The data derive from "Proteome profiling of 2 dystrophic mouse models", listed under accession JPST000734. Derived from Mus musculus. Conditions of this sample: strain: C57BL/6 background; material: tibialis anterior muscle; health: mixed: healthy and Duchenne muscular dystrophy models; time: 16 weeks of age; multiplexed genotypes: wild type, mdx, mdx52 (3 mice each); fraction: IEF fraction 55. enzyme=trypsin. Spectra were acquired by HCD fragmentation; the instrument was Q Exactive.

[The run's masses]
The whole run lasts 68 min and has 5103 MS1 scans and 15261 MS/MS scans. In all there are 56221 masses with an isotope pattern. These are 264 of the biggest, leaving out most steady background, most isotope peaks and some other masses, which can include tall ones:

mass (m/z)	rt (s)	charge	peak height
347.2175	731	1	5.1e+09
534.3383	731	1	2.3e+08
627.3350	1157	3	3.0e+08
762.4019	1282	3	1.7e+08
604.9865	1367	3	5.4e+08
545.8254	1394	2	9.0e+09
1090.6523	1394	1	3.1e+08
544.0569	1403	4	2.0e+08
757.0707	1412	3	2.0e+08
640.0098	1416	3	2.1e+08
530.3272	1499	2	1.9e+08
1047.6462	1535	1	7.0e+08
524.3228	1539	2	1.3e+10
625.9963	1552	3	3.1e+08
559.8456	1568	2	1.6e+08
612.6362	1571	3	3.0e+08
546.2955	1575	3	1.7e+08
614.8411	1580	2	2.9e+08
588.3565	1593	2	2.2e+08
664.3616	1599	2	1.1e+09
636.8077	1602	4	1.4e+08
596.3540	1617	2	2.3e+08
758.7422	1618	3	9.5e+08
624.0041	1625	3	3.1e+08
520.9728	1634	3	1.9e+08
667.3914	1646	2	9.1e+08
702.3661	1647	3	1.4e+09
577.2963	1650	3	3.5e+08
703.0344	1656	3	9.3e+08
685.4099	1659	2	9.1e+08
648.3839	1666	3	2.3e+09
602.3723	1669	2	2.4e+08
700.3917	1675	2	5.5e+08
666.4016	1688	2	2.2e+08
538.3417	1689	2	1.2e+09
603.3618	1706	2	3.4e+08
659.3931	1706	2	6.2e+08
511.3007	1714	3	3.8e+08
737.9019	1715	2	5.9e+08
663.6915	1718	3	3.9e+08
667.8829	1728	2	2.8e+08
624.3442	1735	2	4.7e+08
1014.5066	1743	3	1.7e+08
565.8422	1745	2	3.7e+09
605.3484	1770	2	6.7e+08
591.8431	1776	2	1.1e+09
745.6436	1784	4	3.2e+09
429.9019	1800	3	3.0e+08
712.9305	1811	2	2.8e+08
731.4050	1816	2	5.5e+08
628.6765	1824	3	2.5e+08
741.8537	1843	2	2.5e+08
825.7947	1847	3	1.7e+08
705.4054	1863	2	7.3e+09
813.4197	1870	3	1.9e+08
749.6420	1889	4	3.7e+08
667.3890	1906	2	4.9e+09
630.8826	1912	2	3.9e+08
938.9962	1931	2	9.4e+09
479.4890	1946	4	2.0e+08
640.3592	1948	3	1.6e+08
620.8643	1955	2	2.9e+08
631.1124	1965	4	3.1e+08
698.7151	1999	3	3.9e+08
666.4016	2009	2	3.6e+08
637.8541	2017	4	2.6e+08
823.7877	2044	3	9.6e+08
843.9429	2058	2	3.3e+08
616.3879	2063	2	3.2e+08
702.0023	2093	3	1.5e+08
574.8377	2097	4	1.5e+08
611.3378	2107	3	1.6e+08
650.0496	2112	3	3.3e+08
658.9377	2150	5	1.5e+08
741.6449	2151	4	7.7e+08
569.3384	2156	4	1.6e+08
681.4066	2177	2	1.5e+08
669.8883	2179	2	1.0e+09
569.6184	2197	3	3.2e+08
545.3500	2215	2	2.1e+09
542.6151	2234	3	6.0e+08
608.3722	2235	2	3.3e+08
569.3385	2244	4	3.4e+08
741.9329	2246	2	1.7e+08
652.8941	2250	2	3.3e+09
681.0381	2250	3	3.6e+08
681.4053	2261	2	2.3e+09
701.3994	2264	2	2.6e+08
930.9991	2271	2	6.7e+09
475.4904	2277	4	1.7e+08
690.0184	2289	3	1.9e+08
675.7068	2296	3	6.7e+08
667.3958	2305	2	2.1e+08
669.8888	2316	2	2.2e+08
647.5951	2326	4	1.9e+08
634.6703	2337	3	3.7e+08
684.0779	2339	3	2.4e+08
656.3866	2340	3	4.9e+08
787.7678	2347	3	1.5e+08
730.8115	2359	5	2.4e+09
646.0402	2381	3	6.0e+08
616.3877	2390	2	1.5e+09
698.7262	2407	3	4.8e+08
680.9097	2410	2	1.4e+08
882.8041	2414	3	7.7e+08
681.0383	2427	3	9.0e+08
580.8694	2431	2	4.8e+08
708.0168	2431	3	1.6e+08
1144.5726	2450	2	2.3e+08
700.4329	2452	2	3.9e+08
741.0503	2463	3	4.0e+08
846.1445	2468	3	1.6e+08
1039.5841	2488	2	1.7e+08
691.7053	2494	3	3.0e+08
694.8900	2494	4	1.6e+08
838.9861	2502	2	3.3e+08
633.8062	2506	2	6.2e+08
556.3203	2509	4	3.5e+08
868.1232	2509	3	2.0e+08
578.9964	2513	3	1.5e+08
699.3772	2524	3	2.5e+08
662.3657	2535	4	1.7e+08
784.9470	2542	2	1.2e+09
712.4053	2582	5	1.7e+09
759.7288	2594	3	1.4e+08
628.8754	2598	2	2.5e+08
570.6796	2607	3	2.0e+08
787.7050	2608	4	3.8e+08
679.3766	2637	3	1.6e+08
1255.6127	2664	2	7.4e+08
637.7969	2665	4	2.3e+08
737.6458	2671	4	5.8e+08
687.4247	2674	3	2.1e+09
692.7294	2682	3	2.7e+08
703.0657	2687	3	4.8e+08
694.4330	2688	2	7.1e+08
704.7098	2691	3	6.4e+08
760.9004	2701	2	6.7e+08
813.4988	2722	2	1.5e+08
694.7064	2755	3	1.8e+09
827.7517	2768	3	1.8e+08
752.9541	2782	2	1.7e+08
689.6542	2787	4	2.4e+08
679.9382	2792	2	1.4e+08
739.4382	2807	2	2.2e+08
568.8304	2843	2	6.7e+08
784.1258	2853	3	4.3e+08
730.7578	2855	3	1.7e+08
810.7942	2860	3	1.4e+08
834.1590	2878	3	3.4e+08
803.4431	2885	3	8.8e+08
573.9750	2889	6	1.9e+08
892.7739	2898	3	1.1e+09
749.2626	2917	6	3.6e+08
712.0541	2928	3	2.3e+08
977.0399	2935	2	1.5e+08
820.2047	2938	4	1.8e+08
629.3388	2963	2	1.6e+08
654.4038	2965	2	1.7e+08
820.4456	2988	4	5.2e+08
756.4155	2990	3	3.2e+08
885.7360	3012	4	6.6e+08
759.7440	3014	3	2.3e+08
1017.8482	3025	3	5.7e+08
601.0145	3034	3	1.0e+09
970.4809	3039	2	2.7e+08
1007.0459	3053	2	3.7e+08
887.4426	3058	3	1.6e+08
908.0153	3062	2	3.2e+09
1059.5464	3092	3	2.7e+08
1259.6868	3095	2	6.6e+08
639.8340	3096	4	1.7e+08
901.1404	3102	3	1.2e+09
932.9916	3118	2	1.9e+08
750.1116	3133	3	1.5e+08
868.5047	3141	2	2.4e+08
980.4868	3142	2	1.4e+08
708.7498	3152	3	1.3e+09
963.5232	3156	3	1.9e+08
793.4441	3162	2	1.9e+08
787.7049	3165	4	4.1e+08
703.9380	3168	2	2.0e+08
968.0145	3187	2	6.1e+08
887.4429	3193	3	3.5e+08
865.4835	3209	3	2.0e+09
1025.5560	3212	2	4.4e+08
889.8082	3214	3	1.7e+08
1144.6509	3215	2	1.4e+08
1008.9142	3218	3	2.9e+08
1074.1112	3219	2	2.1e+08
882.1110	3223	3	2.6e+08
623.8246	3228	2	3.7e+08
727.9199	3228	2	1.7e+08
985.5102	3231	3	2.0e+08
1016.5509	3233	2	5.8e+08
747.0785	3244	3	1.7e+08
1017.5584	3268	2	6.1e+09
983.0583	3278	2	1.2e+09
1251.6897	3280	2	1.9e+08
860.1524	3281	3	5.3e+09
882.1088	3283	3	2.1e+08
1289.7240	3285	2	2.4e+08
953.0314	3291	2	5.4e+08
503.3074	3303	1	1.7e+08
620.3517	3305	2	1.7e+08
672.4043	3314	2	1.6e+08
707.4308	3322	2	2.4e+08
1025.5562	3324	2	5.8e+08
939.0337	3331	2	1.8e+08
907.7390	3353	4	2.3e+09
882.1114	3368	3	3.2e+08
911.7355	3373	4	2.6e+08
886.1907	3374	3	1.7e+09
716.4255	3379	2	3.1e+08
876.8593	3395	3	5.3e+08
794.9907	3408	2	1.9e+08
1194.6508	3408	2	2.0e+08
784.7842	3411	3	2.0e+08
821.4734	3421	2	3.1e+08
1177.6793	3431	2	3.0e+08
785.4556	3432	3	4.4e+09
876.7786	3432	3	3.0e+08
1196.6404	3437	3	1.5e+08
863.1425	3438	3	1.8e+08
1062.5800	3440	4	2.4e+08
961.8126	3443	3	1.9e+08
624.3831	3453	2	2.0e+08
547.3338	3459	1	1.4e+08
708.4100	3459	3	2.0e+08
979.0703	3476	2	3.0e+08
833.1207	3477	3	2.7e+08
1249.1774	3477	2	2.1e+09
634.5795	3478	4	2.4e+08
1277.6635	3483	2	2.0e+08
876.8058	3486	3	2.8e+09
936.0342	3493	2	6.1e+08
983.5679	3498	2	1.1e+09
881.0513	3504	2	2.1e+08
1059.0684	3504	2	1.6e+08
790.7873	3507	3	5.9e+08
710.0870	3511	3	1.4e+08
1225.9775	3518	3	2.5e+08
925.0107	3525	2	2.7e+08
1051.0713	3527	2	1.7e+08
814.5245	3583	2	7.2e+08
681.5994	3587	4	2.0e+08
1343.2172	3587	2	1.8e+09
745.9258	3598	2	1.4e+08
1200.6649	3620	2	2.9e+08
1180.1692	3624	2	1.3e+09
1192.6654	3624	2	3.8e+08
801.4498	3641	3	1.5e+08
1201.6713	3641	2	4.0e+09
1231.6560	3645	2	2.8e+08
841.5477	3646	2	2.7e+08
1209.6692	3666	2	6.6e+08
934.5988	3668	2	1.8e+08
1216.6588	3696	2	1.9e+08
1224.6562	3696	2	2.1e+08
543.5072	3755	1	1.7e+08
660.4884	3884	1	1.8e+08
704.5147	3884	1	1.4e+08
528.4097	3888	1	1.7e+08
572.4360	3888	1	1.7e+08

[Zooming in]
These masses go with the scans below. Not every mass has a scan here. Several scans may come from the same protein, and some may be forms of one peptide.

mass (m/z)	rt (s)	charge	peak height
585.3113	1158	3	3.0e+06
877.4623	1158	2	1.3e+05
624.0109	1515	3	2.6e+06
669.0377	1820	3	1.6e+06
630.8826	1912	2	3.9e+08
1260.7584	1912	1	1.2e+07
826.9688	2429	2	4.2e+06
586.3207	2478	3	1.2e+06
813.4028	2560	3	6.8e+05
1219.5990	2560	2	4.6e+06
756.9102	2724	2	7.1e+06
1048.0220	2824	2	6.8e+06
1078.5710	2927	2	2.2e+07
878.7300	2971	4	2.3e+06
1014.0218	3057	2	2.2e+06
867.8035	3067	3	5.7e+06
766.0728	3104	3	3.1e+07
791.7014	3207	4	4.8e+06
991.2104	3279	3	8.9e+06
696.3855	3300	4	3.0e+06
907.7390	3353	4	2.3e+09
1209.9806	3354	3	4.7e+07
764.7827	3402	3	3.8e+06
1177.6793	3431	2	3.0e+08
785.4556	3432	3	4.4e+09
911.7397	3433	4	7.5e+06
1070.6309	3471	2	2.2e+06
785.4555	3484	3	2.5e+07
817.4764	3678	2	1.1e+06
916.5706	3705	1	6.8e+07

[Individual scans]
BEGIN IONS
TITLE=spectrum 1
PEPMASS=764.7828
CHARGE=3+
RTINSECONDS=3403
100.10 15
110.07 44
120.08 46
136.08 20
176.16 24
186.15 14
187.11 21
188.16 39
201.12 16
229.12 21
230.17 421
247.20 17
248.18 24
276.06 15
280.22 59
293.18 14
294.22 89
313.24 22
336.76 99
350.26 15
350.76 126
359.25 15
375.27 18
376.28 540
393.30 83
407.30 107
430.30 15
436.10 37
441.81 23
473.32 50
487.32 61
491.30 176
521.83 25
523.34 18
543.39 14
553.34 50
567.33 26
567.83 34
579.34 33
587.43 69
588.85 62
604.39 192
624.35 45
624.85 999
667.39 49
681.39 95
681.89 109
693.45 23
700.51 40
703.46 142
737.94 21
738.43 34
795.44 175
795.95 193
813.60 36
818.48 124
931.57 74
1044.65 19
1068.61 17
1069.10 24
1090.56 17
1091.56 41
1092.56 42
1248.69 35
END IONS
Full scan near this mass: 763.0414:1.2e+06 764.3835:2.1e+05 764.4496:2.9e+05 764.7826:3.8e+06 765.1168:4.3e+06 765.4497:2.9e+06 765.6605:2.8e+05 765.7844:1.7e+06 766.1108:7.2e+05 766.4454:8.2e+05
Peaks accounted for: [(624.85, "b6++"), (376.28, "y1"), (230.17, "tag ion"), (795.95, "b9++ isotope"), (604.39, "y3"), (491.30, "y2"), (795.44, "b9++"), (703.46, "y4"), (350.76, "b2++"), (818.48, "y5"), (681.89, "b7++ isotope"), (407.30, "b3++"), (681.39, "b7++"), (294.22, "b1++"), (931.57, "y6"), (587.43, "b1"), (487.32, "b4++"), (700.51, "b2"), (436.10, "int C(cam)C(cam)D"), (813.60, "b3"), (1248.69, "b6"), (738.43, "b8++ isotope"), (567.83, "b5++ isotope"), (567.33, "b5++"), (737.94, "b8++"), (229.12, "int DI"), (1044.65, "y7"), (201.12, "int DI-CO"), (276.06, "int C(cam)D"), (359.25, "y1-NH3")]
Likeliest peptide: (tmt)-K(tmt)LIC(cam)C(cam)DILDVLDK(tmt)
How sure: secure
Source protein: 14-3-3 protein epsilon (Ywhae, P62259)

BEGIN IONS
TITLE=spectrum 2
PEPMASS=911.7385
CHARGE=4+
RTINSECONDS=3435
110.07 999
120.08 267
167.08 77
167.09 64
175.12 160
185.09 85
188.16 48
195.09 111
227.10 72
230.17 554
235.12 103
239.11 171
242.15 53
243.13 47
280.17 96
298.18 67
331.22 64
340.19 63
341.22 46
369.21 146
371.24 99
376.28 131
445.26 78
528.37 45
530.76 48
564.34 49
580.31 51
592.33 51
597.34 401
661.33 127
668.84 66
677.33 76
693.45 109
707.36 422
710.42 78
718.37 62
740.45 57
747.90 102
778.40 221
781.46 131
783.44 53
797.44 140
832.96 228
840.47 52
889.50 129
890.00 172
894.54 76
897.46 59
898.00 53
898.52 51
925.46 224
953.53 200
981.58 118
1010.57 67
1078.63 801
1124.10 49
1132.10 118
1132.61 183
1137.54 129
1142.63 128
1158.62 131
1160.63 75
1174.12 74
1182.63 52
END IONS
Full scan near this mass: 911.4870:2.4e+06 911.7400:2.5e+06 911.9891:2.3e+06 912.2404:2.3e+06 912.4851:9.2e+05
Peaks accounted for: [(110.07, "immonium H"), (230.17, "tag ion"), (707.36, "b4"), (120.08, "immonium F"), (832.96, "b11++"), (925.46, "b6"), (778.40, "b5"), (953.53, "b13++"), (890.00, "b12++ isotope"), (239.11, "int TH"), (175.12, "y1"), (369.21, "int PSLA"), (797.44, "b10++"), (1158.62, "y10"), (1137.54, "b8"), (889.50, "b12++"), (235.12, "int HP"), (747.90, "b9++"), (280.17, "int PSL-H2O"), (185.09, "int PS"), (445.26, "b2"), (167.08, "int PS-H2O"), (677.33, "y5"), (227.10, "int PE"), (298.18, "int PSL"), (331.22, "b1"), (340.19, "int IPE"), (740.45, "int PDK(tmt)VA"), (242.15, "int IQ"), (592.33, "b3"), (564.34, "a3"), (243.13, "int EL"), (528.37, "int K(tmt)VA")]
Likeliest peptide: (tmt)-TNFDAFPDK(tmt)VAIQLNDTHPSLAIPELM(diox)R
How sure: probable
Source protein: Glycogen phosphorylase, muscle form (Pygm, Q9WUB3)

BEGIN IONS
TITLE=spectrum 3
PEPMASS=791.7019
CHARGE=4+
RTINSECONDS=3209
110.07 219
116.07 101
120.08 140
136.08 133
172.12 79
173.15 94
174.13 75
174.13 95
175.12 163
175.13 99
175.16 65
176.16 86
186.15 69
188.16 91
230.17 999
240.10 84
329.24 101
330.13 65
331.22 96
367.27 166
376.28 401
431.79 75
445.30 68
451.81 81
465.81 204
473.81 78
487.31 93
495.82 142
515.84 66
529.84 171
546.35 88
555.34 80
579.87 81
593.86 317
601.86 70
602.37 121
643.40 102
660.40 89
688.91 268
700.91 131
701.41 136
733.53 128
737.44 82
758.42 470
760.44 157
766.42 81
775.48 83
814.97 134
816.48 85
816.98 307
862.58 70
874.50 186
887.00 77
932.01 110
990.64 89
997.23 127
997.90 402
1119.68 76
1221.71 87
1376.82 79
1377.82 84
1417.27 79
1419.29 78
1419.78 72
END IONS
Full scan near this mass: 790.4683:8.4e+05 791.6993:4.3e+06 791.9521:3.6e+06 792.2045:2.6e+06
Peaks accounted for: nothing assigned
Likeliest peptide: no confident match

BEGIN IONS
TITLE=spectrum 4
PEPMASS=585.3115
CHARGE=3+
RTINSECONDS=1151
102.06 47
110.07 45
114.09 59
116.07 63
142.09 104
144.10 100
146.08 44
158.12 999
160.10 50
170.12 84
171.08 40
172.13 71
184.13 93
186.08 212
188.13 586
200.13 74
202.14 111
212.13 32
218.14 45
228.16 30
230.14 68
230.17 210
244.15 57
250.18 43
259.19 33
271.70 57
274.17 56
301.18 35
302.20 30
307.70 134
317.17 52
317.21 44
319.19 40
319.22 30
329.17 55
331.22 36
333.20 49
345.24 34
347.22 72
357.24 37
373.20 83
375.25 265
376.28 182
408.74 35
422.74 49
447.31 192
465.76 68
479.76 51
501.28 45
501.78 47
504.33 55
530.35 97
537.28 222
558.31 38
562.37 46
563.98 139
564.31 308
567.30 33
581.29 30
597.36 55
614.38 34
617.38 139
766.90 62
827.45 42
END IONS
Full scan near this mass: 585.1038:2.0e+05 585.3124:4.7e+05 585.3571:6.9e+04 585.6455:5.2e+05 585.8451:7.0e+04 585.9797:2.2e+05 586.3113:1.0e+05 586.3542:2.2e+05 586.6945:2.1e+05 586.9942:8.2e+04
Peaks accounted for: [(537.28, "b7++"), (230.17, "tag ion"), (447.31, "y2"), (376.28, "y1"), (617.38, "y4-CH4SO"), (563.98, "parent-CH4SO+++"), (307.70, "b3++"), (530.35, "y3-CH4SO"), (597.36, "b3-NH3"), (479.76, "b6++"), (422.74, "b5++"), (102.06, "immonium E"), (250.18, "b2++"), (827.45, "b5-NH3"), (614.38, "b3")]
Likeliest peptide: (tmt)-LRDTENDSM(ox)AK(tmt)
How sure: secure
Source protein: Formin-like protein 1 (Fmnl1, Q9JL26)

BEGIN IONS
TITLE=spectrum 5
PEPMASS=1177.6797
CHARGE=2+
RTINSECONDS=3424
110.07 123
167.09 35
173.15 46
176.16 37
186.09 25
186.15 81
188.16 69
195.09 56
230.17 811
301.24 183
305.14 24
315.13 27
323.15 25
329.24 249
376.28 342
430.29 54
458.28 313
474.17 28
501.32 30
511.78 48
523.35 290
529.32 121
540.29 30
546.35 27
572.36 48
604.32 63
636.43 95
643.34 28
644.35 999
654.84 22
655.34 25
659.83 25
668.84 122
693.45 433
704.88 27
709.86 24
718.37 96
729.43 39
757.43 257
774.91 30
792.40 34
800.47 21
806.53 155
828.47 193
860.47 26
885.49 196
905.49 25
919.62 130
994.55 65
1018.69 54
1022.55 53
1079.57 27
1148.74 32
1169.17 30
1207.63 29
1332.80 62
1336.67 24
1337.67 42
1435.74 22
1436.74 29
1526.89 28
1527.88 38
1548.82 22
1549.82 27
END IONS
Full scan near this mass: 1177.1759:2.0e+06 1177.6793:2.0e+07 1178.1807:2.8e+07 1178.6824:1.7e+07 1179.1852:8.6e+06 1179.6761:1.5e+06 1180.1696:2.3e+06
Peaks accounted for: [(644.35, "b4"), (230.17, "tag ion"), (693.45, "y4"), (376.28, "y1"), (458.28, "b2"), (523.35, "y2"), (757.43, "b5"), (329.24, "b1"), (885.49, "b7"), (828.47, "b6"), (301.24, "a1"), (806.53, "y5"), (919.62, "y6"), (110.07, "immonium H"), (668.84, "b11++"), (529.32, "b3"), (718.37, "b12++"), (636.43, "y3"), (994.55, "a8"), (604.32, "b10++"), (1332.80, "y10"), (195.09, "int GH"), (1018.69, "y7"), (430.29, "a2"), (1022.55, "b8"), (729.43, "a5"), (1527.88, "y12 isotope"), (167.09, "int GH-CO"), (501.32, "a3"), (1169.17, "parent-NH3++"), (540.29, "b9++"), (774.91, "b13++"), (1207.63, "b10"), (1436.74, "b12 isotope"), (1526.89, "y12"), (1549.82, "b13 isotope"), (1079.57, "b9"), (315.13, "int GQE"), (323.15, "int HGQ"), (659.83, "b11-H2O++"), (186.09, "int GQ"), (709.86, "b12-NH3++"), (1336.67, "b11"), (1435.74, "b12"), (1548.82, "b13"), (800.47, "a6")]
Likeliest peptide: (tmt)-VEADLAGHGQEVLIGLFK(tmt)
How sure: secure
Source protein: Myoglobin (Mb, P04247)

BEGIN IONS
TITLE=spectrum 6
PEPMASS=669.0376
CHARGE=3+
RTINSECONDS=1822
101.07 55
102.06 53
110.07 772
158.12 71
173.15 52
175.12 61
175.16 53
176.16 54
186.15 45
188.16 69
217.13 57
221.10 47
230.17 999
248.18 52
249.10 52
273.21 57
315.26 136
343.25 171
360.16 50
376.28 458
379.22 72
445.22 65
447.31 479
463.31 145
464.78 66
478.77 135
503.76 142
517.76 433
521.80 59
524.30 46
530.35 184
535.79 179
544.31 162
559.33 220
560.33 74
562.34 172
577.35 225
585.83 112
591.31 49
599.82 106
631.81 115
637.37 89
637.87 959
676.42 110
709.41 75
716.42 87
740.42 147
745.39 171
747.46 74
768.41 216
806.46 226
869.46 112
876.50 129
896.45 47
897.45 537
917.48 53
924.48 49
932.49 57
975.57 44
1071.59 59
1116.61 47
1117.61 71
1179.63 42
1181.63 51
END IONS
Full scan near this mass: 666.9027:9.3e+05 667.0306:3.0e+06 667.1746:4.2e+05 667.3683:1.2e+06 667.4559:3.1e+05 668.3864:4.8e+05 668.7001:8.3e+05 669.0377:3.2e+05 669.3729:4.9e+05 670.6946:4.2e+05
Peaks accounted for: [(230.17, "tag ion"), (447.31, "y2"), (376.28, "y1"), (806.46, "y5"), (535.79, "b7++"), (562.34, "y3"), (745.39, "y11++"), (740.42, "b4-NH3"), (478.77, "b6++"), (599.82, "b8++"), (709.41, "y4"), (379.22, "b4++"), (101.07, "immonium Q"), (917.48, "y6-NH3"), (102.06, "immonium E"), (360.16, "int PFD"), (591.31, "b8-NH3++")]
Likeliest peptide: (tmt)-ERIEAQNQPFDAK(tmt) at M+1
How sure: secure
Source protein: Myosin-3 (Myh3, P13541)

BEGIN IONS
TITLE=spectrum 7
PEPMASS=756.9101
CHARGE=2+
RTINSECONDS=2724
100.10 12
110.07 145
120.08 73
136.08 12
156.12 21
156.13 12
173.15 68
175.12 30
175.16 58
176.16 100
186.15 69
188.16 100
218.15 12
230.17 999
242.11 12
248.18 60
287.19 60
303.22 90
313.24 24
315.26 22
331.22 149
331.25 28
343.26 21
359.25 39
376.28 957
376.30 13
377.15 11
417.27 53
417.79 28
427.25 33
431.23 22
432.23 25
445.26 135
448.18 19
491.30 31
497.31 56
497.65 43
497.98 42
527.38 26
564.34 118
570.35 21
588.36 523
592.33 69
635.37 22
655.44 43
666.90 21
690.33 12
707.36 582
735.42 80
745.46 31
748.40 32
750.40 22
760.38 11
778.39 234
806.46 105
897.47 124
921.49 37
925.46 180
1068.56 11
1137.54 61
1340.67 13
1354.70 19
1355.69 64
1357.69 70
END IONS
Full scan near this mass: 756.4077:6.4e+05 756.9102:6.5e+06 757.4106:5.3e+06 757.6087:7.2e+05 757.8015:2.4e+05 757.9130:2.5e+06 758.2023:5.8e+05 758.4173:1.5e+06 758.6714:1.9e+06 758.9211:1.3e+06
Against scan 2, this peptide measures about 2131.12 Da lighter. The peaks in common include that scan's b1, b2, b3, b4, b5, b6 and b8.
Peaks accounted for: [(230.17, "tag ion"), (376.28, "y1"), (707.36, "b4"), (588.36, "y3"), (778.39, "b5"), (925.46, "b6"), (331.22, "b1"), (445.26, "b2"), (897.47, "a6"), (564.34, "a3"), (806.46, "y5"), (303.22, "a1"), (735.42, "y4"), (120.08, "immonium F"), (592.33, "b3"), (1137.54, "b8"), (417.27, "a2"), (359.25, "y1-NH3"), (921.49, "y6"), (427.25, "b2-H2O"), (748.40, "parent-NH3++"), (491.30, "y2"), (750.40, "a5"), (570.35, "y3-H2O"), (448.18, "int NFDA"), (690.33, "b4-NH3"), (377.15, "int NFD"), (1068.56, "y7"), (760.38, "b5-H2O")]
Likeliest peptide: (tmt)-TNFDAFPDK(tmt)
How sure: secure
Source protein: Glycogen phosphorylase, muscle form (Pygm, Q9WUB3)

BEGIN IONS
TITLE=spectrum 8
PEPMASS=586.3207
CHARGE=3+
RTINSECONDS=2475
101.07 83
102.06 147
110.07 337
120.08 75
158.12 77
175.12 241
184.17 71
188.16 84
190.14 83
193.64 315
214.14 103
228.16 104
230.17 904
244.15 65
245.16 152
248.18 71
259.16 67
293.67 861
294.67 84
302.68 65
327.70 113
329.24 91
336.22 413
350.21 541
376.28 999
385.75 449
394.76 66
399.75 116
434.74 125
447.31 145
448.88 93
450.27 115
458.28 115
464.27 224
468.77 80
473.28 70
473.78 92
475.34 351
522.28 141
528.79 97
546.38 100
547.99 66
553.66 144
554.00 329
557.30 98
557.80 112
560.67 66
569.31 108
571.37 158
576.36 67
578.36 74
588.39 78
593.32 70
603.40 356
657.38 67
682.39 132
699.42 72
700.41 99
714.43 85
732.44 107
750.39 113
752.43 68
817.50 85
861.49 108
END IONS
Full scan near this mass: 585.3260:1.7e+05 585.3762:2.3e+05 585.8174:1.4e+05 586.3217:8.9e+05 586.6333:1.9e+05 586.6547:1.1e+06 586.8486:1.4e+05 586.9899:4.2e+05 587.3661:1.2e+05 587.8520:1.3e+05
Peaks accounted for: [(376.28, "y1"), (230.17, "tag ion"), (293.67, "b3-H3PO4++"), (350.21, "b4-H3PO4++"), (603.40, "y4"), (475.34, "y2"), (193.64, "b1++"), (464.27, "b6-H3PO4++"), (102.06, "immonium E"), (553.66, "parent-H3PO4+++"), (399.75, "b5-H3PO4++"), (557.80, "b8-H3PO4++ isotope"), (861.49, "y6"), (732.44, "y5"), (546.38, "y3"), (557.30, "b8-H3PO4++"), (528.79, "b7-H3PO4++"), (714.43, "y5-H2O"), (699.42, "b4-H3PO4"), (259.16, "b2++")]
Likeliest peptide: (tmt)-RMS(ph)LVEEGAVK(tmt)
How sure: secure
Source protein: Glycogen phosphorylase, muscle form (Pygm, Q9WUB3)

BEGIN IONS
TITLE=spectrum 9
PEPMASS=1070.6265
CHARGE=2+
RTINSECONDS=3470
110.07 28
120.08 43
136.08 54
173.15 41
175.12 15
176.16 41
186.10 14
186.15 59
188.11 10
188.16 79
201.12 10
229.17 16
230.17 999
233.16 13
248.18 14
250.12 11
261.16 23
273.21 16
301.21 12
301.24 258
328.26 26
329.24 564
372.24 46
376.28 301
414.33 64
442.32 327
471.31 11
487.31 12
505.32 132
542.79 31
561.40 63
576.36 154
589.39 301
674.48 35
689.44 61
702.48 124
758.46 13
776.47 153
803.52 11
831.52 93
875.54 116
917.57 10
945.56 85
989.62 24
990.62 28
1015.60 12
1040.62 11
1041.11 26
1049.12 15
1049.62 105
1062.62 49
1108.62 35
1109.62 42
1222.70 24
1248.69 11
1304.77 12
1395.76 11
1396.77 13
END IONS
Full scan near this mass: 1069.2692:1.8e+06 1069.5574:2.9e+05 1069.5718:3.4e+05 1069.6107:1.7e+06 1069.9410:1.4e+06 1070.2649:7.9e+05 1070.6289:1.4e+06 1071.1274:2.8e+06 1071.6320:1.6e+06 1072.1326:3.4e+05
Peaks accounted for: [(230.17, "tag ion"), (329.24, "b1"), (442.32, "b2"), (376.28, "y1"), (589.39, "b3"), (301.24, "a1"), (576.36, "y3"), (776.47, "y5"), (505.32, "y2"), (702.48, "b4"), (875.54, "y6"), (831.52, "b5"), (945.56, "b6"), (414.33, "a2"), (561.40, "a3"), (689.44, "y4"), (136.08, "immonium Y"), (120.08, "immonium F"), (1109.62, "b7 isotope"), (1108.62, "b7"), (674.48, "a4"), (261.16, "int IF"), (233.16, "int IF-CO"), (758.46, "y5-H2O"), (487.31, "y2-H2O"), (803.52, "a5"), (917.57, "a6"), (201.12, "int SL")]
Likeliest peptide: (tmt)-VIFLENYRVSLAEK(tmt) at M+1
How sure: uncertain
Alternatives: (tmt)-VIFLEN(deam)YRVSLAEK(tmt) [uncertain]
Deamidation and a 13C precursor both add about 1 Da.
Source protein: Glycogen phosphorylase, muscle form (Pygm, Q9WUB3) (or a close relative)

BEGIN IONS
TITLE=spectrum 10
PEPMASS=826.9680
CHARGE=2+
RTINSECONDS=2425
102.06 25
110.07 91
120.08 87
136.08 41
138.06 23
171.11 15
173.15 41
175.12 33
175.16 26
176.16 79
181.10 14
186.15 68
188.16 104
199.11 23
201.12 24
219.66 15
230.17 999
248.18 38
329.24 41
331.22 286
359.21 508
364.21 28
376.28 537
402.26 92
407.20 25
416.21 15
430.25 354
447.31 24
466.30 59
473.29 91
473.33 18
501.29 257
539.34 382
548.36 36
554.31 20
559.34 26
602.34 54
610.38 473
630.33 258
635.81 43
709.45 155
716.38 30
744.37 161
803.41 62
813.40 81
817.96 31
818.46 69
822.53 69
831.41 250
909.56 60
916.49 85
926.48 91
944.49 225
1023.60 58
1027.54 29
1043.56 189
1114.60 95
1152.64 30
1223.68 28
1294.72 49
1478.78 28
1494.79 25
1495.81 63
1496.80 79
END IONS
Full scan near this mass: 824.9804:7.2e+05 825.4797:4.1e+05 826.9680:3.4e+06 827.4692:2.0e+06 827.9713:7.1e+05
Peaks accounted for: [(230.17, "tag ion"), (376.28, "y1"), (359.21, "b1"), (610.38, "y3"), (539.34, "y2"), (430.25, "b2"), (331.22, "a1"), (630.33, "b4"), (501.29, "b3"), (831.41, "b6"), (944.49, "b7"), (1043.56, "b8"), (744.37, "b5"), (709.45, "y4"), (1114.60, "b9"), (402.26, "a2"), (473.29, "a3"), (926.48, "b7-H2O"), (916.49, "a7"), (813.40, "b6-H2O"), (822.53, "y5"), (818.46, "parent-NH3++"), (803.41, "a6"), (909.56, "y6"), (1023.60, "y7"), (602.34, "a4"), (1294.72, "y10"), (136.08, "immonium Y"), (817.96, "parent-H2O++"), (716.38, "a5"), (1152.64, "y8"), (1223.68, "y9"), (102.06, "immonium E"), (201.12, "int SL"), (171.11, "int VA")]
Likeliest peptide: (tmt)-EAAENSLVAYK(tmt)
How sure: secure
Source protein: 14-3-3 protein epsilon (Ywhae, P62259)

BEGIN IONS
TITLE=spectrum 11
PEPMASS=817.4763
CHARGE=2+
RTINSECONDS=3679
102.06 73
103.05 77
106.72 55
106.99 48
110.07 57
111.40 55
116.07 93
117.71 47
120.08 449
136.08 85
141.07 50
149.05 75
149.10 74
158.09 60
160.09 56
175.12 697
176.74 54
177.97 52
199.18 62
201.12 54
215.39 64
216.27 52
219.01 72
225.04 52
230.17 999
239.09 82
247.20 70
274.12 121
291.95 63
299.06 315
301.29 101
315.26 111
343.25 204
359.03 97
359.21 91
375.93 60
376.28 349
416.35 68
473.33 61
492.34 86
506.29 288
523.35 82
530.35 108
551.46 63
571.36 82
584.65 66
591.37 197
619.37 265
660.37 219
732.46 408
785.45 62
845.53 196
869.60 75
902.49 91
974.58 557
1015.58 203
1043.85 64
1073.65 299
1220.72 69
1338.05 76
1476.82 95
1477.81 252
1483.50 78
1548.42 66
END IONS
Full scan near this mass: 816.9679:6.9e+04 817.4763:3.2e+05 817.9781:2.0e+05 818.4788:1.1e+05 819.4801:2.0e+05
Peaks accounted for: [(230.17, "tag ion"), (175.12, "y1"), (974.58, "b6"), (732.46, "b4"), (1073.65, "b7"), (506.29, "b2"), (619.37, "b3"), (660.37, "y6"), (343.25, "b1"), (1015.58, "y9"), (591.37, "a3"), (845.53, "b5"), (315.26, "a1"), (902.49, "y8"), (102.06, "immonium E"), (158.09, "y1-NH3"), (201.12, "int IS")]
Likeliest peptide: (tmt)-LM(diox)LLLEVISGER
How sure: probable
Source protein: Alpha-actinin-3 (Actn3, O88990) (or a close relative)

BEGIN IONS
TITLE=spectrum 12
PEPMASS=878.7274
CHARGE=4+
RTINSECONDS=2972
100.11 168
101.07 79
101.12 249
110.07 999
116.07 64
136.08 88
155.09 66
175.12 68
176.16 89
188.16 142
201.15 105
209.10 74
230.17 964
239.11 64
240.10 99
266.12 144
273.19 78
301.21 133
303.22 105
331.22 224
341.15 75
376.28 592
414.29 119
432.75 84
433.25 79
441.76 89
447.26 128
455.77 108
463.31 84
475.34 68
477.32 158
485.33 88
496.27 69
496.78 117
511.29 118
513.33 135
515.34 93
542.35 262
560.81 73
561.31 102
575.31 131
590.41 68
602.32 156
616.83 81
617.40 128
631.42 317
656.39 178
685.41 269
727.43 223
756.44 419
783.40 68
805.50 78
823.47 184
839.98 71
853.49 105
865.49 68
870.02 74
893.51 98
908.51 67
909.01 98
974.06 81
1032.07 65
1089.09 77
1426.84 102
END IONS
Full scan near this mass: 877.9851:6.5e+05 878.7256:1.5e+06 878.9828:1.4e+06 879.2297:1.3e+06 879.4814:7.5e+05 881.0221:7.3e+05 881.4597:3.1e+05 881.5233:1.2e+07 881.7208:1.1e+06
Peaks accounted for: [(110.07, "immonium H"), (230.17, "tag ion"), (376.28, "y1"), (756.44, "b5"), (685.41, "b4"), (542.35, "b3"), (301.21, "b1"), (575.31, "b8++"), (447.26, "b6++"), (617.40, "y7++"), (414.29, "b2"), (511.29, "b7++"), (893.51, "b6"), (463.31, "y2"), (616.83, "b9-H2O++"), (101.07, "immonium Q")]
Likeliest peptide: (tmt)-ALQE(me)AHQQTLDDLQAEEDK(tmt)VNSLSK(tmt)
How sure: uncertain
Source protein: Myosin-3 (Myh3, P13541), if the peptide is right

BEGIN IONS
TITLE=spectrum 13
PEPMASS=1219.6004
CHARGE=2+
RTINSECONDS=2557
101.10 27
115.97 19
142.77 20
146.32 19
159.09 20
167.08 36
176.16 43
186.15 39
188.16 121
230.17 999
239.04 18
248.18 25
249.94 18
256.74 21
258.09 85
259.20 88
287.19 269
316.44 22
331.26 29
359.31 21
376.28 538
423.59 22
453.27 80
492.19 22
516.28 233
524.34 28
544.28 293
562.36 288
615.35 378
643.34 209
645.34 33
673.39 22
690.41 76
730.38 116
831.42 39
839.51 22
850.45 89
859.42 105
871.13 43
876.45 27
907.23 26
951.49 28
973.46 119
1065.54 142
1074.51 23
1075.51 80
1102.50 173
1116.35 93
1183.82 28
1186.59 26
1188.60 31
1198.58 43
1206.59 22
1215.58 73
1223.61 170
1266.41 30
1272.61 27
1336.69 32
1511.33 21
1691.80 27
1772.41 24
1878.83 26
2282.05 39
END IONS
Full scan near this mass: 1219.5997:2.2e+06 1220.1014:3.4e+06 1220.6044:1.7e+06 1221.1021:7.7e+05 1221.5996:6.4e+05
Peaks accounted for: [(230.17, "tag ion"), (376.28, "y1"), (615.35, "a4"), (544.28, "b3"), (562.36, "y2"), (287.19, "b1"), (516.28, "a3"), (643.34, "b4"), (1102.50, "b8"), (1223.61, "y9"), (1065.54, "y7"), (973.46, "b7"), (730.38, "b5"), (859.42, "b6"), (850.45, "y4"), (259.20, "a1"), (258.09, "int PC(cam)"), (690.41, "y3"), (1215.58, "b9"), (831.42, "a6"), (1336.69, "y10"), (951.49, "y5"), (1691.80, "y13-NH3"), (1272.61, "b10"), (1074.51, "a8"), (673.39, "y3-NH3"), (1206.59, "y9-NH3"), (159.09, "immonium W")]
Likeliest peptide: (tmt)-GPC(cam)VSENEIGTGGTC(cam)QWK(tmt)
How sure: secure
Source protein: Protein transport protein Sec23A (Sec23a, Q01405)

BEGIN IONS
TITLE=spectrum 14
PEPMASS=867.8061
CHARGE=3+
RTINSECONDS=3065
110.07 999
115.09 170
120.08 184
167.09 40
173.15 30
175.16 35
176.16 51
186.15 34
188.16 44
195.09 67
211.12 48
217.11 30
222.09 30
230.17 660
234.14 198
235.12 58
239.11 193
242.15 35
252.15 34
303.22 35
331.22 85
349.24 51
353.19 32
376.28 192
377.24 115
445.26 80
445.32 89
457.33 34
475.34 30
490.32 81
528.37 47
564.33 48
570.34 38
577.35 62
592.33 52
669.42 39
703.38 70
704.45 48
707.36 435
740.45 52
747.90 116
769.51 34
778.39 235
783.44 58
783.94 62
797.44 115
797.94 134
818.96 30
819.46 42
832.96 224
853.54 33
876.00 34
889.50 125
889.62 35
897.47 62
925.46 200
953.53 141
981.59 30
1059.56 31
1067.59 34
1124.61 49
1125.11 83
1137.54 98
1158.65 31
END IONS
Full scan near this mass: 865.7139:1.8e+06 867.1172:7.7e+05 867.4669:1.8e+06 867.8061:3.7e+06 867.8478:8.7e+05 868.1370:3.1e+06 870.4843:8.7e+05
Relative to scan 7, the neutral mass is about 1088.59 Da heavier. The peaks in common include that scan's b1, b2, b3, b4, b5, b6 and b8.
Peaks accounted for: [(110.07, "immonium H"), (230.17, "tag ion"), (707.36, "b4"), (778.39, "b5"), (832.96, "b11++"), (925.46, "b6"), (239.11, "int TH"), (120.08, "immonium F"), (953.53, "b13++"), (797.94, "b10++ isotope"), (889.50, "b12++"), (747.90, "b9++"), (797.44, "b10++"), (1137.54, "b8"), (331.22, "b1"), (1125.11, "b16++ isotope"), (445.26, "b2"), (897.47, "a6"), (235.12, "y2-H2O"), (740.45, "int PDK(tmt)VA"), (592.33, "b3"), (1124.61, "b16++"), (211.12, "int TH-CO"), (564.33, "a3"), (528.37, "int K(tmt)VA"), (669.42, "int PDK(tmt)V"), (570.34, "int PDK(tmt)"), (303.22, "a1"), (242.15, "int IQ"), (457.33, "int K(tmt)V"), (853.54, "int PDK(tmt)VAI")]
Likeliest peptide: (tmt)-TNFDAFPDK(tmt)VAIQLNDTHP
How sure: probable
Source protein: Glycogen phosphorylase, muscle form (Pygm, Q9WUB3)

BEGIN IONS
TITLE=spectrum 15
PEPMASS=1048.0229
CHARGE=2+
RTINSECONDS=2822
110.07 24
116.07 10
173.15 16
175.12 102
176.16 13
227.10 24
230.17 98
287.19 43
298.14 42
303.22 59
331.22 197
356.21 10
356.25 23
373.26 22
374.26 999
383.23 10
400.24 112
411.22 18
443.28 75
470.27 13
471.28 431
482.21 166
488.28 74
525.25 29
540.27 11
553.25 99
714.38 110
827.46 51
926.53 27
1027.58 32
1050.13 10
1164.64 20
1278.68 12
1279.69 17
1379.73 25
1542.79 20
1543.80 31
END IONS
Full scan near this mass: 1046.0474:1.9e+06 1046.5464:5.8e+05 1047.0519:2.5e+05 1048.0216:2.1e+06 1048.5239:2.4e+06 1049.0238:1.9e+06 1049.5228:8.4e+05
Peaks accounted for: [(331.22, "b1"), (482.21, "b2"), (714.38, "y6"), (175.12, "y1"), (553.25, "b3"), (230.17, "tag ion"), (488.28, "y4"), (303.22, "a1"), (827.46, "y7"), (298.14, "int PEA"), (1027.58, "y9"), (1543.80, "y13 isotope"), (525.25, "a3"), (926.53, "y8"), (1379.73, "y12"), (110.07, "immonium H"), (1542.79, "y13"), (1164.64, "y10"), (411.22, "int LPEA"), (1279.69, "y11 isotope"), (470.27, "y4-H2O"), (1278.68, "y11"), (540.27, "int PEALE")]
Likeliest peptide: (tmt)-TC(triox)AYTNHTVLPEALER
How sure: probable
Source protein: Glycogen phosphorylase, muscle form (Pygm, Q9WUB3) (or a close relative)

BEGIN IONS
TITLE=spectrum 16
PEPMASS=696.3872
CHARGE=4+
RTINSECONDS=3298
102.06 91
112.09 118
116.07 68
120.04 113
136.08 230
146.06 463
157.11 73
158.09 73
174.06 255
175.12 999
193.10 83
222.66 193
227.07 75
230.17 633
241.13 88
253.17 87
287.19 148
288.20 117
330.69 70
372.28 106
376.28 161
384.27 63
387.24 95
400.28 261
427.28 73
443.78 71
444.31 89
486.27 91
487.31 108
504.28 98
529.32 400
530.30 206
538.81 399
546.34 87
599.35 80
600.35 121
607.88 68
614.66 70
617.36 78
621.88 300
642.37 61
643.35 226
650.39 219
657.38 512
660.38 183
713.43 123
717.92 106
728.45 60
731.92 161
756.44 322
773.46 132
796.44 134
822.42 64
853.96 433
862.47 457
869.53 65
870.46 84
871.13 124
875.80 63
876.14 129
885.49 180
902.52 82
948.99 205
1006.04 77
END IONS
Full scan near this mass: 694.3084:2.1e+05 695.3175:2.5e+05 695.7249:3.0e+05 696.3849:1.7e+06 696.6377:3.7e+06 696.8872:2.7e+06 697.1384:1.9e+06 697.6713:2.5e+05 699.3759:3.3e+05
Peaks accounted for: [(175.12, "y1"), (230.17, "tag ion"), (657.38, "b4"), (853.96, "b11++"), (529.32, "b3"), (538.81, "y8++"), (756.44, "b5"), (621.88, "b7++"), (400.28, "b2"), (136.08, "immonium Y"), (643.35, "y5-NH3"), (650.39, "b8++"), (530.30, "y8-NH3++"), (948.99, "b12++"), (222.66, "y3++"), (660.38, "y5"), (885.49, "b6"), (731.92, "b9++"), (287.19, "b1"), (796.44, "b10++"), (773.46, "y6"), (112.09, "immonium R-NH3"), (487.31, "int EK(tmt)"), (372.28, "a2"), (387.24, "y6++"), (102.06, "immonium E"), (486.27, "int SEIR"), (444.31, "y3"), (157.11, "y1-H2O"), (427.28, "y3-NH3"), (158.09, "y1-NH3"), (443.78, "y7++"), (330.69, "y5++"), (869.53, "y7-NH3"), (642.37, "y5-H2O"), (728.45, "a5")]
Likeliest peptide: (tmt)-GLEQVEK(tmt)GYEDW(kyn)LLSEIRR
How sure: probable
Source protein: Alpha-actinin-3 (Actn3, O88990)

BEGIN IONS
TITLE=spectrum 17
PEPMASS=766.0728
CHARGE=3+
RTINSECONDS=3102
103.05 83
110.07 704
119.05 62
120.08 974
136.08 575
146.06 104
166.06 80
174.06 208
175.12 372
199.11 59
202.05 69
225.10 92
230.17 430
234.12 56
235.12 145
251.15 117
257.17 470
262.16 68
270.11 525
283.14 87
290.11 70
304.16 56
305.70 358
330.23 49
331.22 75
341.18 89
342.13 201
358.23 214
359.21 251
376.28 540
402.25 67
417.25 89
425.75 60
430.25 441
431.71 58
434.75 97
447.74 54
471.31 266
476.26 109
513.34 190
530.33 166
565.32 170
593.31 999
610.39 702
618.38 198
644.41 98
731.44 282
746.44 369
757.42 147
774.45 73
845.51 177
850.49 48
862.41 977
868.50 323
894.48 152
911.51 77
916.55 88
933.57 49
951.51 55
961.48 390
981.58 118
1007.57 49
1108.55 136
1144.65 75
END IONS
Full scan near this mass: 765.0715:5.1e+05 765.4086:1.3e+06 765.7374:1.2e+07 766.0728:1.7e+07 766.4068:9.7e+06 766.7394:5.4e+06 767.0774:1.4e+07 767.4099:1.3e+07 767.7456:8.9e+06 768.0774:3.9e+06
Peaks accounted for: [(593.31, "b3"), (862.41, "b6"), (120.08, "immonium F"), (110.07, "immonium H"), (136.08, "immonium Y"), (270.11, "int PGD"), (430.25, "b2"), (230.17, "tag ion"), (961.48, "b7"), (175.12, "y1"), (359.21, "b1"), (565.32, "a3"), (530.33, "y4"), (1108.55, "b8"), (251.15, "int LH"), (225.10, "int HS"), (417.25, "y3"), (331.22, "a1"), (402.25, "a2"), (304.16, "y2")]
Likeliest peptide: (tmt)-EAYPGDVFYLHSRLLER at M+2
How sure: probable
Source protein: ATP synthase F(1) complex subunit alpha, mitochondrial (Atp5f1a, Q03265)

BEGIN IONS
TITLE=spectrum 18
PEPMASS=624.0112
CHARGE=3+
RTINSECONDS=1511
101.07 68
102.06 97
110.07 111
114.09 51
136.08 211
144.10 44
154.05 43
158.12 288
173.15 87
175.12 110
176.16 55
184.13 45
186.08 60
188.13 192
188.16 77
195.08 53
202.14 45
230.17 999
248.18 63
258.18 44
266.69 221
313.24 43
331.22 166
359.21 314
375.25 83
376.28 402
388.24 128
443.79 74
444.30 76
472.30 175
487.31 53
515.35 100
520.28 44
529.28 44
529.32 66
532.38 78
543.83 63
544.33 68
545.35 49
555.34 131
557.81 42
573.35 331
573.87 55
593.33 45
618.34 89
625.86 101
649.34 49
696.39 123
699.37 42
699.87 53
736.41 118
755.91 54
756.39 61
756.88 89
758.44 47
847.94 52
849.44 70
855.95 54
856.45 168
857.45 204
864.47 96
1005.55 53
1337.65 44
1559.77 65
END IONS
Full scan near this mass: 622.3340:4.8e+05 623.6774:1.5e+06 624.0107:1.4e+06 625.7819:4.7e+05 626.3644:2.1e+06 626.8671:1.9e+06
Peaks accounted for: nothing assigned
Likeliest peptide: none found

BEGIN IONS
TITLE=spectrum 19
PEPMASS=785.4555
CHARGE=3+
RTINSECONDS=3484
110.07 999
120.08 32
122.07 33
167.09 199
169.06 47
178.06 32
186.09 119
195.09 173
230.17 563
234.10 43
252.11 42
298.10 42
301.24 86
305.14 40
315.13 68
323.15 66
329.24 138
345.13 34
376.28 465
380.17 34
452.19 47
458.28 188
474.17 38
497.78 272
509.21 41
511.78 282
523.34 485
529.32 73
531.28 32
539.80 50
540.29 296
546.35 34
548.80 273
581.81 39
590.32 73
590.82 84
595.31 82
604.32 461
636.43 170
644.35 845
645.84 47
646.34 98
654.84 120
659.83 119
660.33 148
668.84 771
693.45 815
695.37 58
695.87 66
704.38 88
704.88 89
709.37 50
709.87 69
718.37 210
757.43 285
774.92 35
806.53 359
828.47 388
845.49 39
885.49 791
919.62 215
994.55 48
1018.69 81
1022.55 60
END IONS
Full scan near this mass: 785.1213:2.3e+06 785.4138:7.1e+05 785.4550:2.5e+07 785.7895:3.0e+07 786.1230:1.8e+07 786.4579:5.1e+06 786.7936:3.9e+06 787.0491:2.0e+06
The same neutral mass as scan 5, in a different charge state. Shared peaks include that scan's b13++, y1, y2, y3, y4, y5, y6 and y7.
Peaks accounted for: [(110.07, "immonium H"), (644.35, "b4"), (693.45, "y4"), (885.49, "b7"), (668.84, "b11++"), (230.17, "tag ion"), (523.34, "y2"), (376.28, "y1"), (604.32, "b10++"), (828.47, "b6"), (806.53, "y5"), (540.29, "b9++"), (757.43, "b5"), (511.78, "b8++"), (919.62, "y6"), (718.37, "b12++"), (167.09, "int GH-CO"), (458.28, "b2"), (195.09, "int GH"), (636.43, "y3"), (660.33, "b11-H2O++ isotope"), (329.24, "b1"), (186.09, "int GQ"), (659.83, "b11-H2O++"), (301.24, "a1"), (595.31, "b10-H2O++"), (1018.69, "y7"), (529.32, "b3"), (709.87, "b12-NH3++"), (315.13, "int GQE"), (323.15, "int HGQ"), (1022.55, "b8"), (709.37, "b12-H2O++"), (994.55, "a8"), (452.19, "int HGQE"), (252.11, "int GHG"), (774.92, "b13++"), (380.17, "int GHGQ"), (531.28, "b9-H2O++"), (120.08, "immonium F")]
Likeliest peptide: (tmt)-VEADLAGHGQEVLIGLFK(tmt)
How sure: secure
Source protein: Myoglobin (Mb, P04247)

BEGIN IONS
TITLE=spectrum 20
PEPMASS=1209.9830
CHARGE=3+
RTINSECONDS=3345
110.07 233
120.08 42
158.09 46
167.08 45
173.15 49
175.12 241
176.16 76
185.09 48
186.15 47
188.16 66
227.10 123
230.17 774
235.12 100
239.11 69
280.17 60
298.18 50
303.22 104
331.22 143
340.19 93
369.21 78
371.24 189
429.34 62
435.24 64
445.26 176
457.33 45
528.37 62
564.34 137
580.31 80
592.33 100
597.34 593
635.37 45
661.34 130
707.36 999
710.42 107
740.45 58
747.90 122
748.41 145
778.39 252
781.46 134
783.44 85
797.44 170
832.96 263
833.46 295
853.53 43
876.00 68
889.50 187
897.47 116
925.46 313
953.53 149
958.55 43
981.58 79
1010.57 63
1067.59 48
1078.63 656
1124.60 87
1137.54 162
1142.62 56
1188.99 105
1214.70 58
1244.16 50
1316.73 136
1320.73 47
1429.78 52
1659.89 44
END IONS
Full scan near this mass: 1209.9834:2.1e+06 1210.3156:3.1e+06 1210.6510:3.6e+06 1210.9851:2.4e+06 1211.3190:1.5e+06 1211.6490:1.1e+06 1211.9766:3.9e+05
Compared with scan 2, the neutral mass is about 16.00 Da lighter. The peaks in common include that scan's b6, b8, b9++, b10++, b11++, b12++, b13++ and y1. Shifted by that mass: scan 2's y5 to 661.34, y10 to 1142.62.
Peaks accounted for: [(707.36, "b4"), (230.17, "tag ion"), (1078.63, "y10-CH4SO"), (597.34, "y5-CH4SO"), (925.46, "b6"), (833.46, "b11++ isotope"), (832.96, "b11++"), (778.39, "b5"), (175.12, "y1"), (110.07, "immonium H"), (371.24, "y3-CH4SO"), (889.50, "b12++"), (445.26, "b2"), (797.44, "b10++"), (1137.54, "b8"), (953.53, "b13++"), (748.41, "b9++ isotope"), (331.22, "b1"), (564.34, "a3"), (1316.73, "y12-CH4SO"), (781.46, "y7-CH4SO"), (661.34, "y5"), (227.10, "int PE"), (747.90, "b9++"), (897.47, "a6"), (710.42, "y6-CH4SO"), (303.22, "a1"), (592.33, "b3"), (235.12, "int HP"), (340.19, "int IPE"), (1124.60, "b16++"), (981.58, "y9-CH4SO"), (369.21, "int PSLA"), (239.11, "int TH"), (435.24, "y3"), (429.34, "int K(tmt)V-CO"), (528.37, "int K(tmt)VA"), (280.17, "int PSL-H2O"), (740.45, "int PDK(tmt)VA"), (1142.62, "y10"), (298.18, "int PSL"), (185.09, "int PS"), (158.09, "y1-NH3"), (457.33, "int K(tmt)V"), (167.08, "int PS-H2O"), (853.53, "int PDK(tmt)VAI"), (120.08, "immonium F")]
Likeliest peptide: (tmt)-TNFDAFPDK(tmt)VAIQLNDTHPSLAIPELM(ox)R
How sure: secure
Source protein: Glycogen phosphorylase, muscle form (Pygm, Q9WUB3)

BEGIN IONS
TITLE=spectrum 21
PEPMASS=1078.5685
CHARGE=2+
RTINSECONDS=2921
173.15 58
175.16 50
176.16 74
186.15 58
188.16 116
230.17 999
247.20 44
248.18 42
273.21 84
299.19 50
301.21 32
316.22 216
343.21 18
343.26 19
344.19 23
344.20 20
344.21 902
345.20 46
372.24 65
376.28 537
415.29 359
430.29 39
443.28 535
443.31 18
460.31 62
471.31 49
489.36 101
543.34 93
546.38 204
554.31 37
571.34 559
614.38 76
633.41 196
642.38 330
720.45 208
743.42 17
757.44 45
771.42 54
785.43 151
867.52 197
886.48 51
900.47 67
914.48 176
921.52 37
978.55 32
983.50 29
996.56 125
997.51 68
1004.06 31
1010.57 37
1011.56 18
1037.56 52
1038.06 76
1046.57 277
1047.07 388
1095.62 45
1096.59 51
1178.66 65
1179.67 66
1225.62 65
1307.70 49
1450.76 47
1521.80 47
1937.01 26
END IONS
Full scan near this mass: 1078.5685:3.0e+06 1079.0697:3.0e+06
Peaks accounted for: [(230.17, "tag ion"), (344.21, "b1"), (571.34, "b3"), (376.28, "y1"), (443.28, "b2"), (1047.07, "parent-CH4SO++ isotope"), (415.29, "a2"), (642.38, "b4"), (1046.57, "parent-CH4SO++"), (316.22, "a1"), (720.45, "y5"), (546.38, "y3"), (867.52, "y6"), (633.41, "y4"), (914.48, "b6"), (785.43, "b5"), (996.56, "y7"), (489.36, "y2"), (543.34, "a3"), (614.38, "a4"), (1179.67, "y9-CH4SO isotope"), (1178.66, "y9-CH4SO"), (1225.62, "y9-NH3"), (1096.59, "b8-CH4SO"), (886.48, "a6"), (1307.70, "y10-CH4SO"), (1450.76, "y11-CH4SO"), (1521.80, "y12-CH4SO"), (757.44, "a5"), (1095.62, "y8"), (554.31, "b3-NH3"), (978.55, "y7-H2O")]
Likeliest peptide: (tmt)-NVQAE(me)EM(ox)VEFSSGLK(tmt)
How sure: favoured
Alternatives: (tmt)-NVQAEE(me)M(ox)VEFSSGLK(tmt) [outside chance]
The fragments leave the site open.
Source protein: ATP synthase F(1) complex subunit alpha, mitochondrial (Atp5f1a, Q03265)

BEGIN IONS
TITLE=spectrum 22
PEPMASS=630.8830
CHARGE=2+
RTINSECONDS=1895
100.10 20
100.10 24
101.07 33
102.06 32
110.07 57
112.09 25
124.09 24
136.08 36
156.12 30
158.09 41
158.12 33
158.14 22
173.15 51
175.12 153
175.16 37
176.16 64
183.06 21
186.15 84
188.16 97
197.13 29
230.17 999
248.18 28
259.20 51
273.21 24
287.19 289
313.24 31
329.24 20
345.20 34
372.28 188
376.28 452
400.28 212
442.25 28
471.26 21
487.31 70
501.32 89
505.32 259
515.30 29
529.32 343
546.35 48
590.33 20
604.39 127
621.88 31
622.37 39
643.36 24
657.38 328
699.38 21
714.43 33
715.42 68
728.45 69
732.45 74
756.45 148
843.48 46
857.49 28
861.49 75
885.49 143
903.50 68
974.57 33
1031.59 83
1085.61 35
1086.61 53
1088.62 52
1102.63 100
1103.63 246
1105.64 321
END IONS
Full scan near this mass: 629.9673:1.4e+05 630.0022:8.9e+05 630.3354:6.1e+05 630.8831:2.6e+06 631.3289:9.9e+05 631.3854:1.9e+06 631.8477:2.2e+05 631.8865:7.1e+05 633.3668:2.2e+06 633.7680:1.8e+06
Against scan 16, this peptide measures about 1521.77 Da lighter. The peaks in common include that scan's b1, b2, b3, b4, b5 and b6.
Peaks accounted for: [(230.17, "tag ion"), (376.28, "y1"), (529.32, "b3"), (657.38, "b4"), (287.19, "b1"), (505.32, "y2"), (400.28, "b2"), (372.28, "a2"), (756.45, "b5"), (885.49, "b6"), (604.39, "y3"), (501.32, "a3"), (861.49, "y5"), (732.45, "y4"), (487.31, "y2-H2O"), (728.45, "a5"), (715.42, "y4-NH3"), (259.20, "a1"), (843.48, "y5-H2O"), (622.37, "parent-NH3++"), (101.07, "immonium Q"), (714.43, "y4-H2O"), (974.57, "y6"), (102.06, "immonium E"), (621.88, "parent-H2O++"), (857.49, "a6")]
Likeliest peptide: (tmt)-GLEQVEK(tmt)
How sure: secure
Source protein: Alpha-actinin-3 (Actn3, O88990)

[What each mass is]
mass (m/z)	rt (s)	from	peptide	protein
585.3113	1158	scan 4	(tmt)-LRDTENDSM(ox)AK(tmt)	Fmnl1
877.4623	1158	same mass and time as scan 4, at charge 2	(tmt)-LRDTENDSM(ox)AK(tmt)	Fmnl1
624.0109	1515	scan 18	unknown	-
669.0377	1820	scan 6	(tmt)-ERIEAQNQPFDAK(tmt) at M+1	Myh3
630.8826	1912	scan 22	(tmt)-GLEQVEK(tmt)	Actn3
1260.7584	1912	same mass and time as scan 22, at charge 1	(tmt)-GLEQVEK(tmt)	Actn3
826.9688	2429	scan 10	(tmt)-EAAENSLVAYK(tmt)	Ywhae
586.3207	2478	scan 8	(tmt)-RMS(ph)LVEEGAVK(tmt)	Pygm
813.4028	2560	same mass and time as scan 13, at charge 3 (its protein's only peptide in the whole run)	(tmt)-GPC(cam)VSENEIGTGGTC(cam)QWK(tmt)	Sec23a (rests on one peptide)
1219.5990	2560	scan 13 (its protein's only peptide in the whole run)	(tmt)-GPC(cam)VSENEIGTGGTC(cam)QWK(tmt)	Sec23a (rests on one peptide)
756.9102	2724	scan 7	(tmt)-TNFDAFPDK(tmt)	Pygm
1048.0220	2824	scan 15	(tmt)-TC(triox)AYTNHTVLPEALER	Pygm (or a close relative)
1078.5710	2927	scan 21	(tmt)-NVQAE(me)EM(ox)VEFSSGLK(tmt) (site uncertain)	Atp5f1a
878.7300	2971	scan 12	(tmt)-ALQE(me)AHQQTLDDLQAEEDK(tmt)VNSLSK(tmt) (only a guess)	Myh3, if the peptide is right
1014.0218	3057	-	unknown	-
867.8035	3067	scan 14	(tmt)-TNFDAFPDK(tmt)VAIQLNDTHP	Pygm
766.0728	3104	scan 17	(tmt)-EAYPGDVFYLHSRLLER at M+2	Atp5f1a
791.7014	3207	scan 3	unknown	-
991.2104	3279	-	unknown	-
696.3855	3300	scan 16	(tmt)-GLEQVEK(tmt)GYEDW(kyn)LLSEIRR	Actn3
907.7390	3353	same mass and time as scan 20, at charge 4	(tmt)-TNFDAFPDK(tmt)VAIQLNDTHPSLAIPELM(ox)R	Pygm
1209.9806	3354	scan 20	(tmt)-TNFDAFPDK(tmt)VAIQLNDTHPSLAIPELM(ox)R	Pygm
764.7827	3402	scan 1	(tmt)-K(tmt)LIC(cam)C(cam)DILDVLDK(tmt)	Ywhae
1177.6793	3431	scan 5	(tmt)-VEADLAGHGQEVLIGLFK(tmt)	Mb
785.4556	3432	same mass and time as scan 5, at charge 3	(tmt)-VEADLAGHGQEVLIGLFK(tmt)	Mb
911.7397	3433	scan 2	(tmt)-TNFDAFPDK(tmt)VAIQLNDTHPSLAIPELM(diox)R	Pygm
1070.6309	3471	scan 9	(tmt)-VIFLENYRVSLAEK(tmt) at M+1 (uncertain)	Pygm (or a close relative)
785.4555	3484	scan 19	(tmt)-VEADLAGHGQEVLIGLFK(tmt)	Mb
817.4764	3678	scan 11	(tmt)-LM(diox)LLLEVISGER	Actn3 (or a close relative)
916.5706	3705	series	probably an ethoxylated polymer, one of a series 44.026 Da apart in neutral mass	-

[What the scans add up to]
- Scans 1 and 10: 2 peptides of 14-3-3 protein epsilon (Ywhae, P62259). These scans cover residues 94-106 and 143-153 of its 255 residues.
- Scans 2, 7, 8, 9, 14, 15 and 20: 6 peptides of Glycogen phosphorylase, muscle form (Pygm, Q9WUB3). These scans cover residues 325-352, 372-387, 428-438 and 643-656 of its 842 residues. 2 of the peptides could also come from a close relative.
- Scans 11, 16 and 22: 3 peptides of Alpha-actinin-3 (Actn3, O88990). These scans cover residues 78-89 and 383-401 of its 900 residues. 1 of the peptides could also come from a close relative.
- Scans 17 and 21: 2 peptides of ATP synthase F(1) complex subunit alpha, mitochondrial (Atp5f1a, Q03265). These scans cover residues 89-103 and 335-351 of its 553 residues.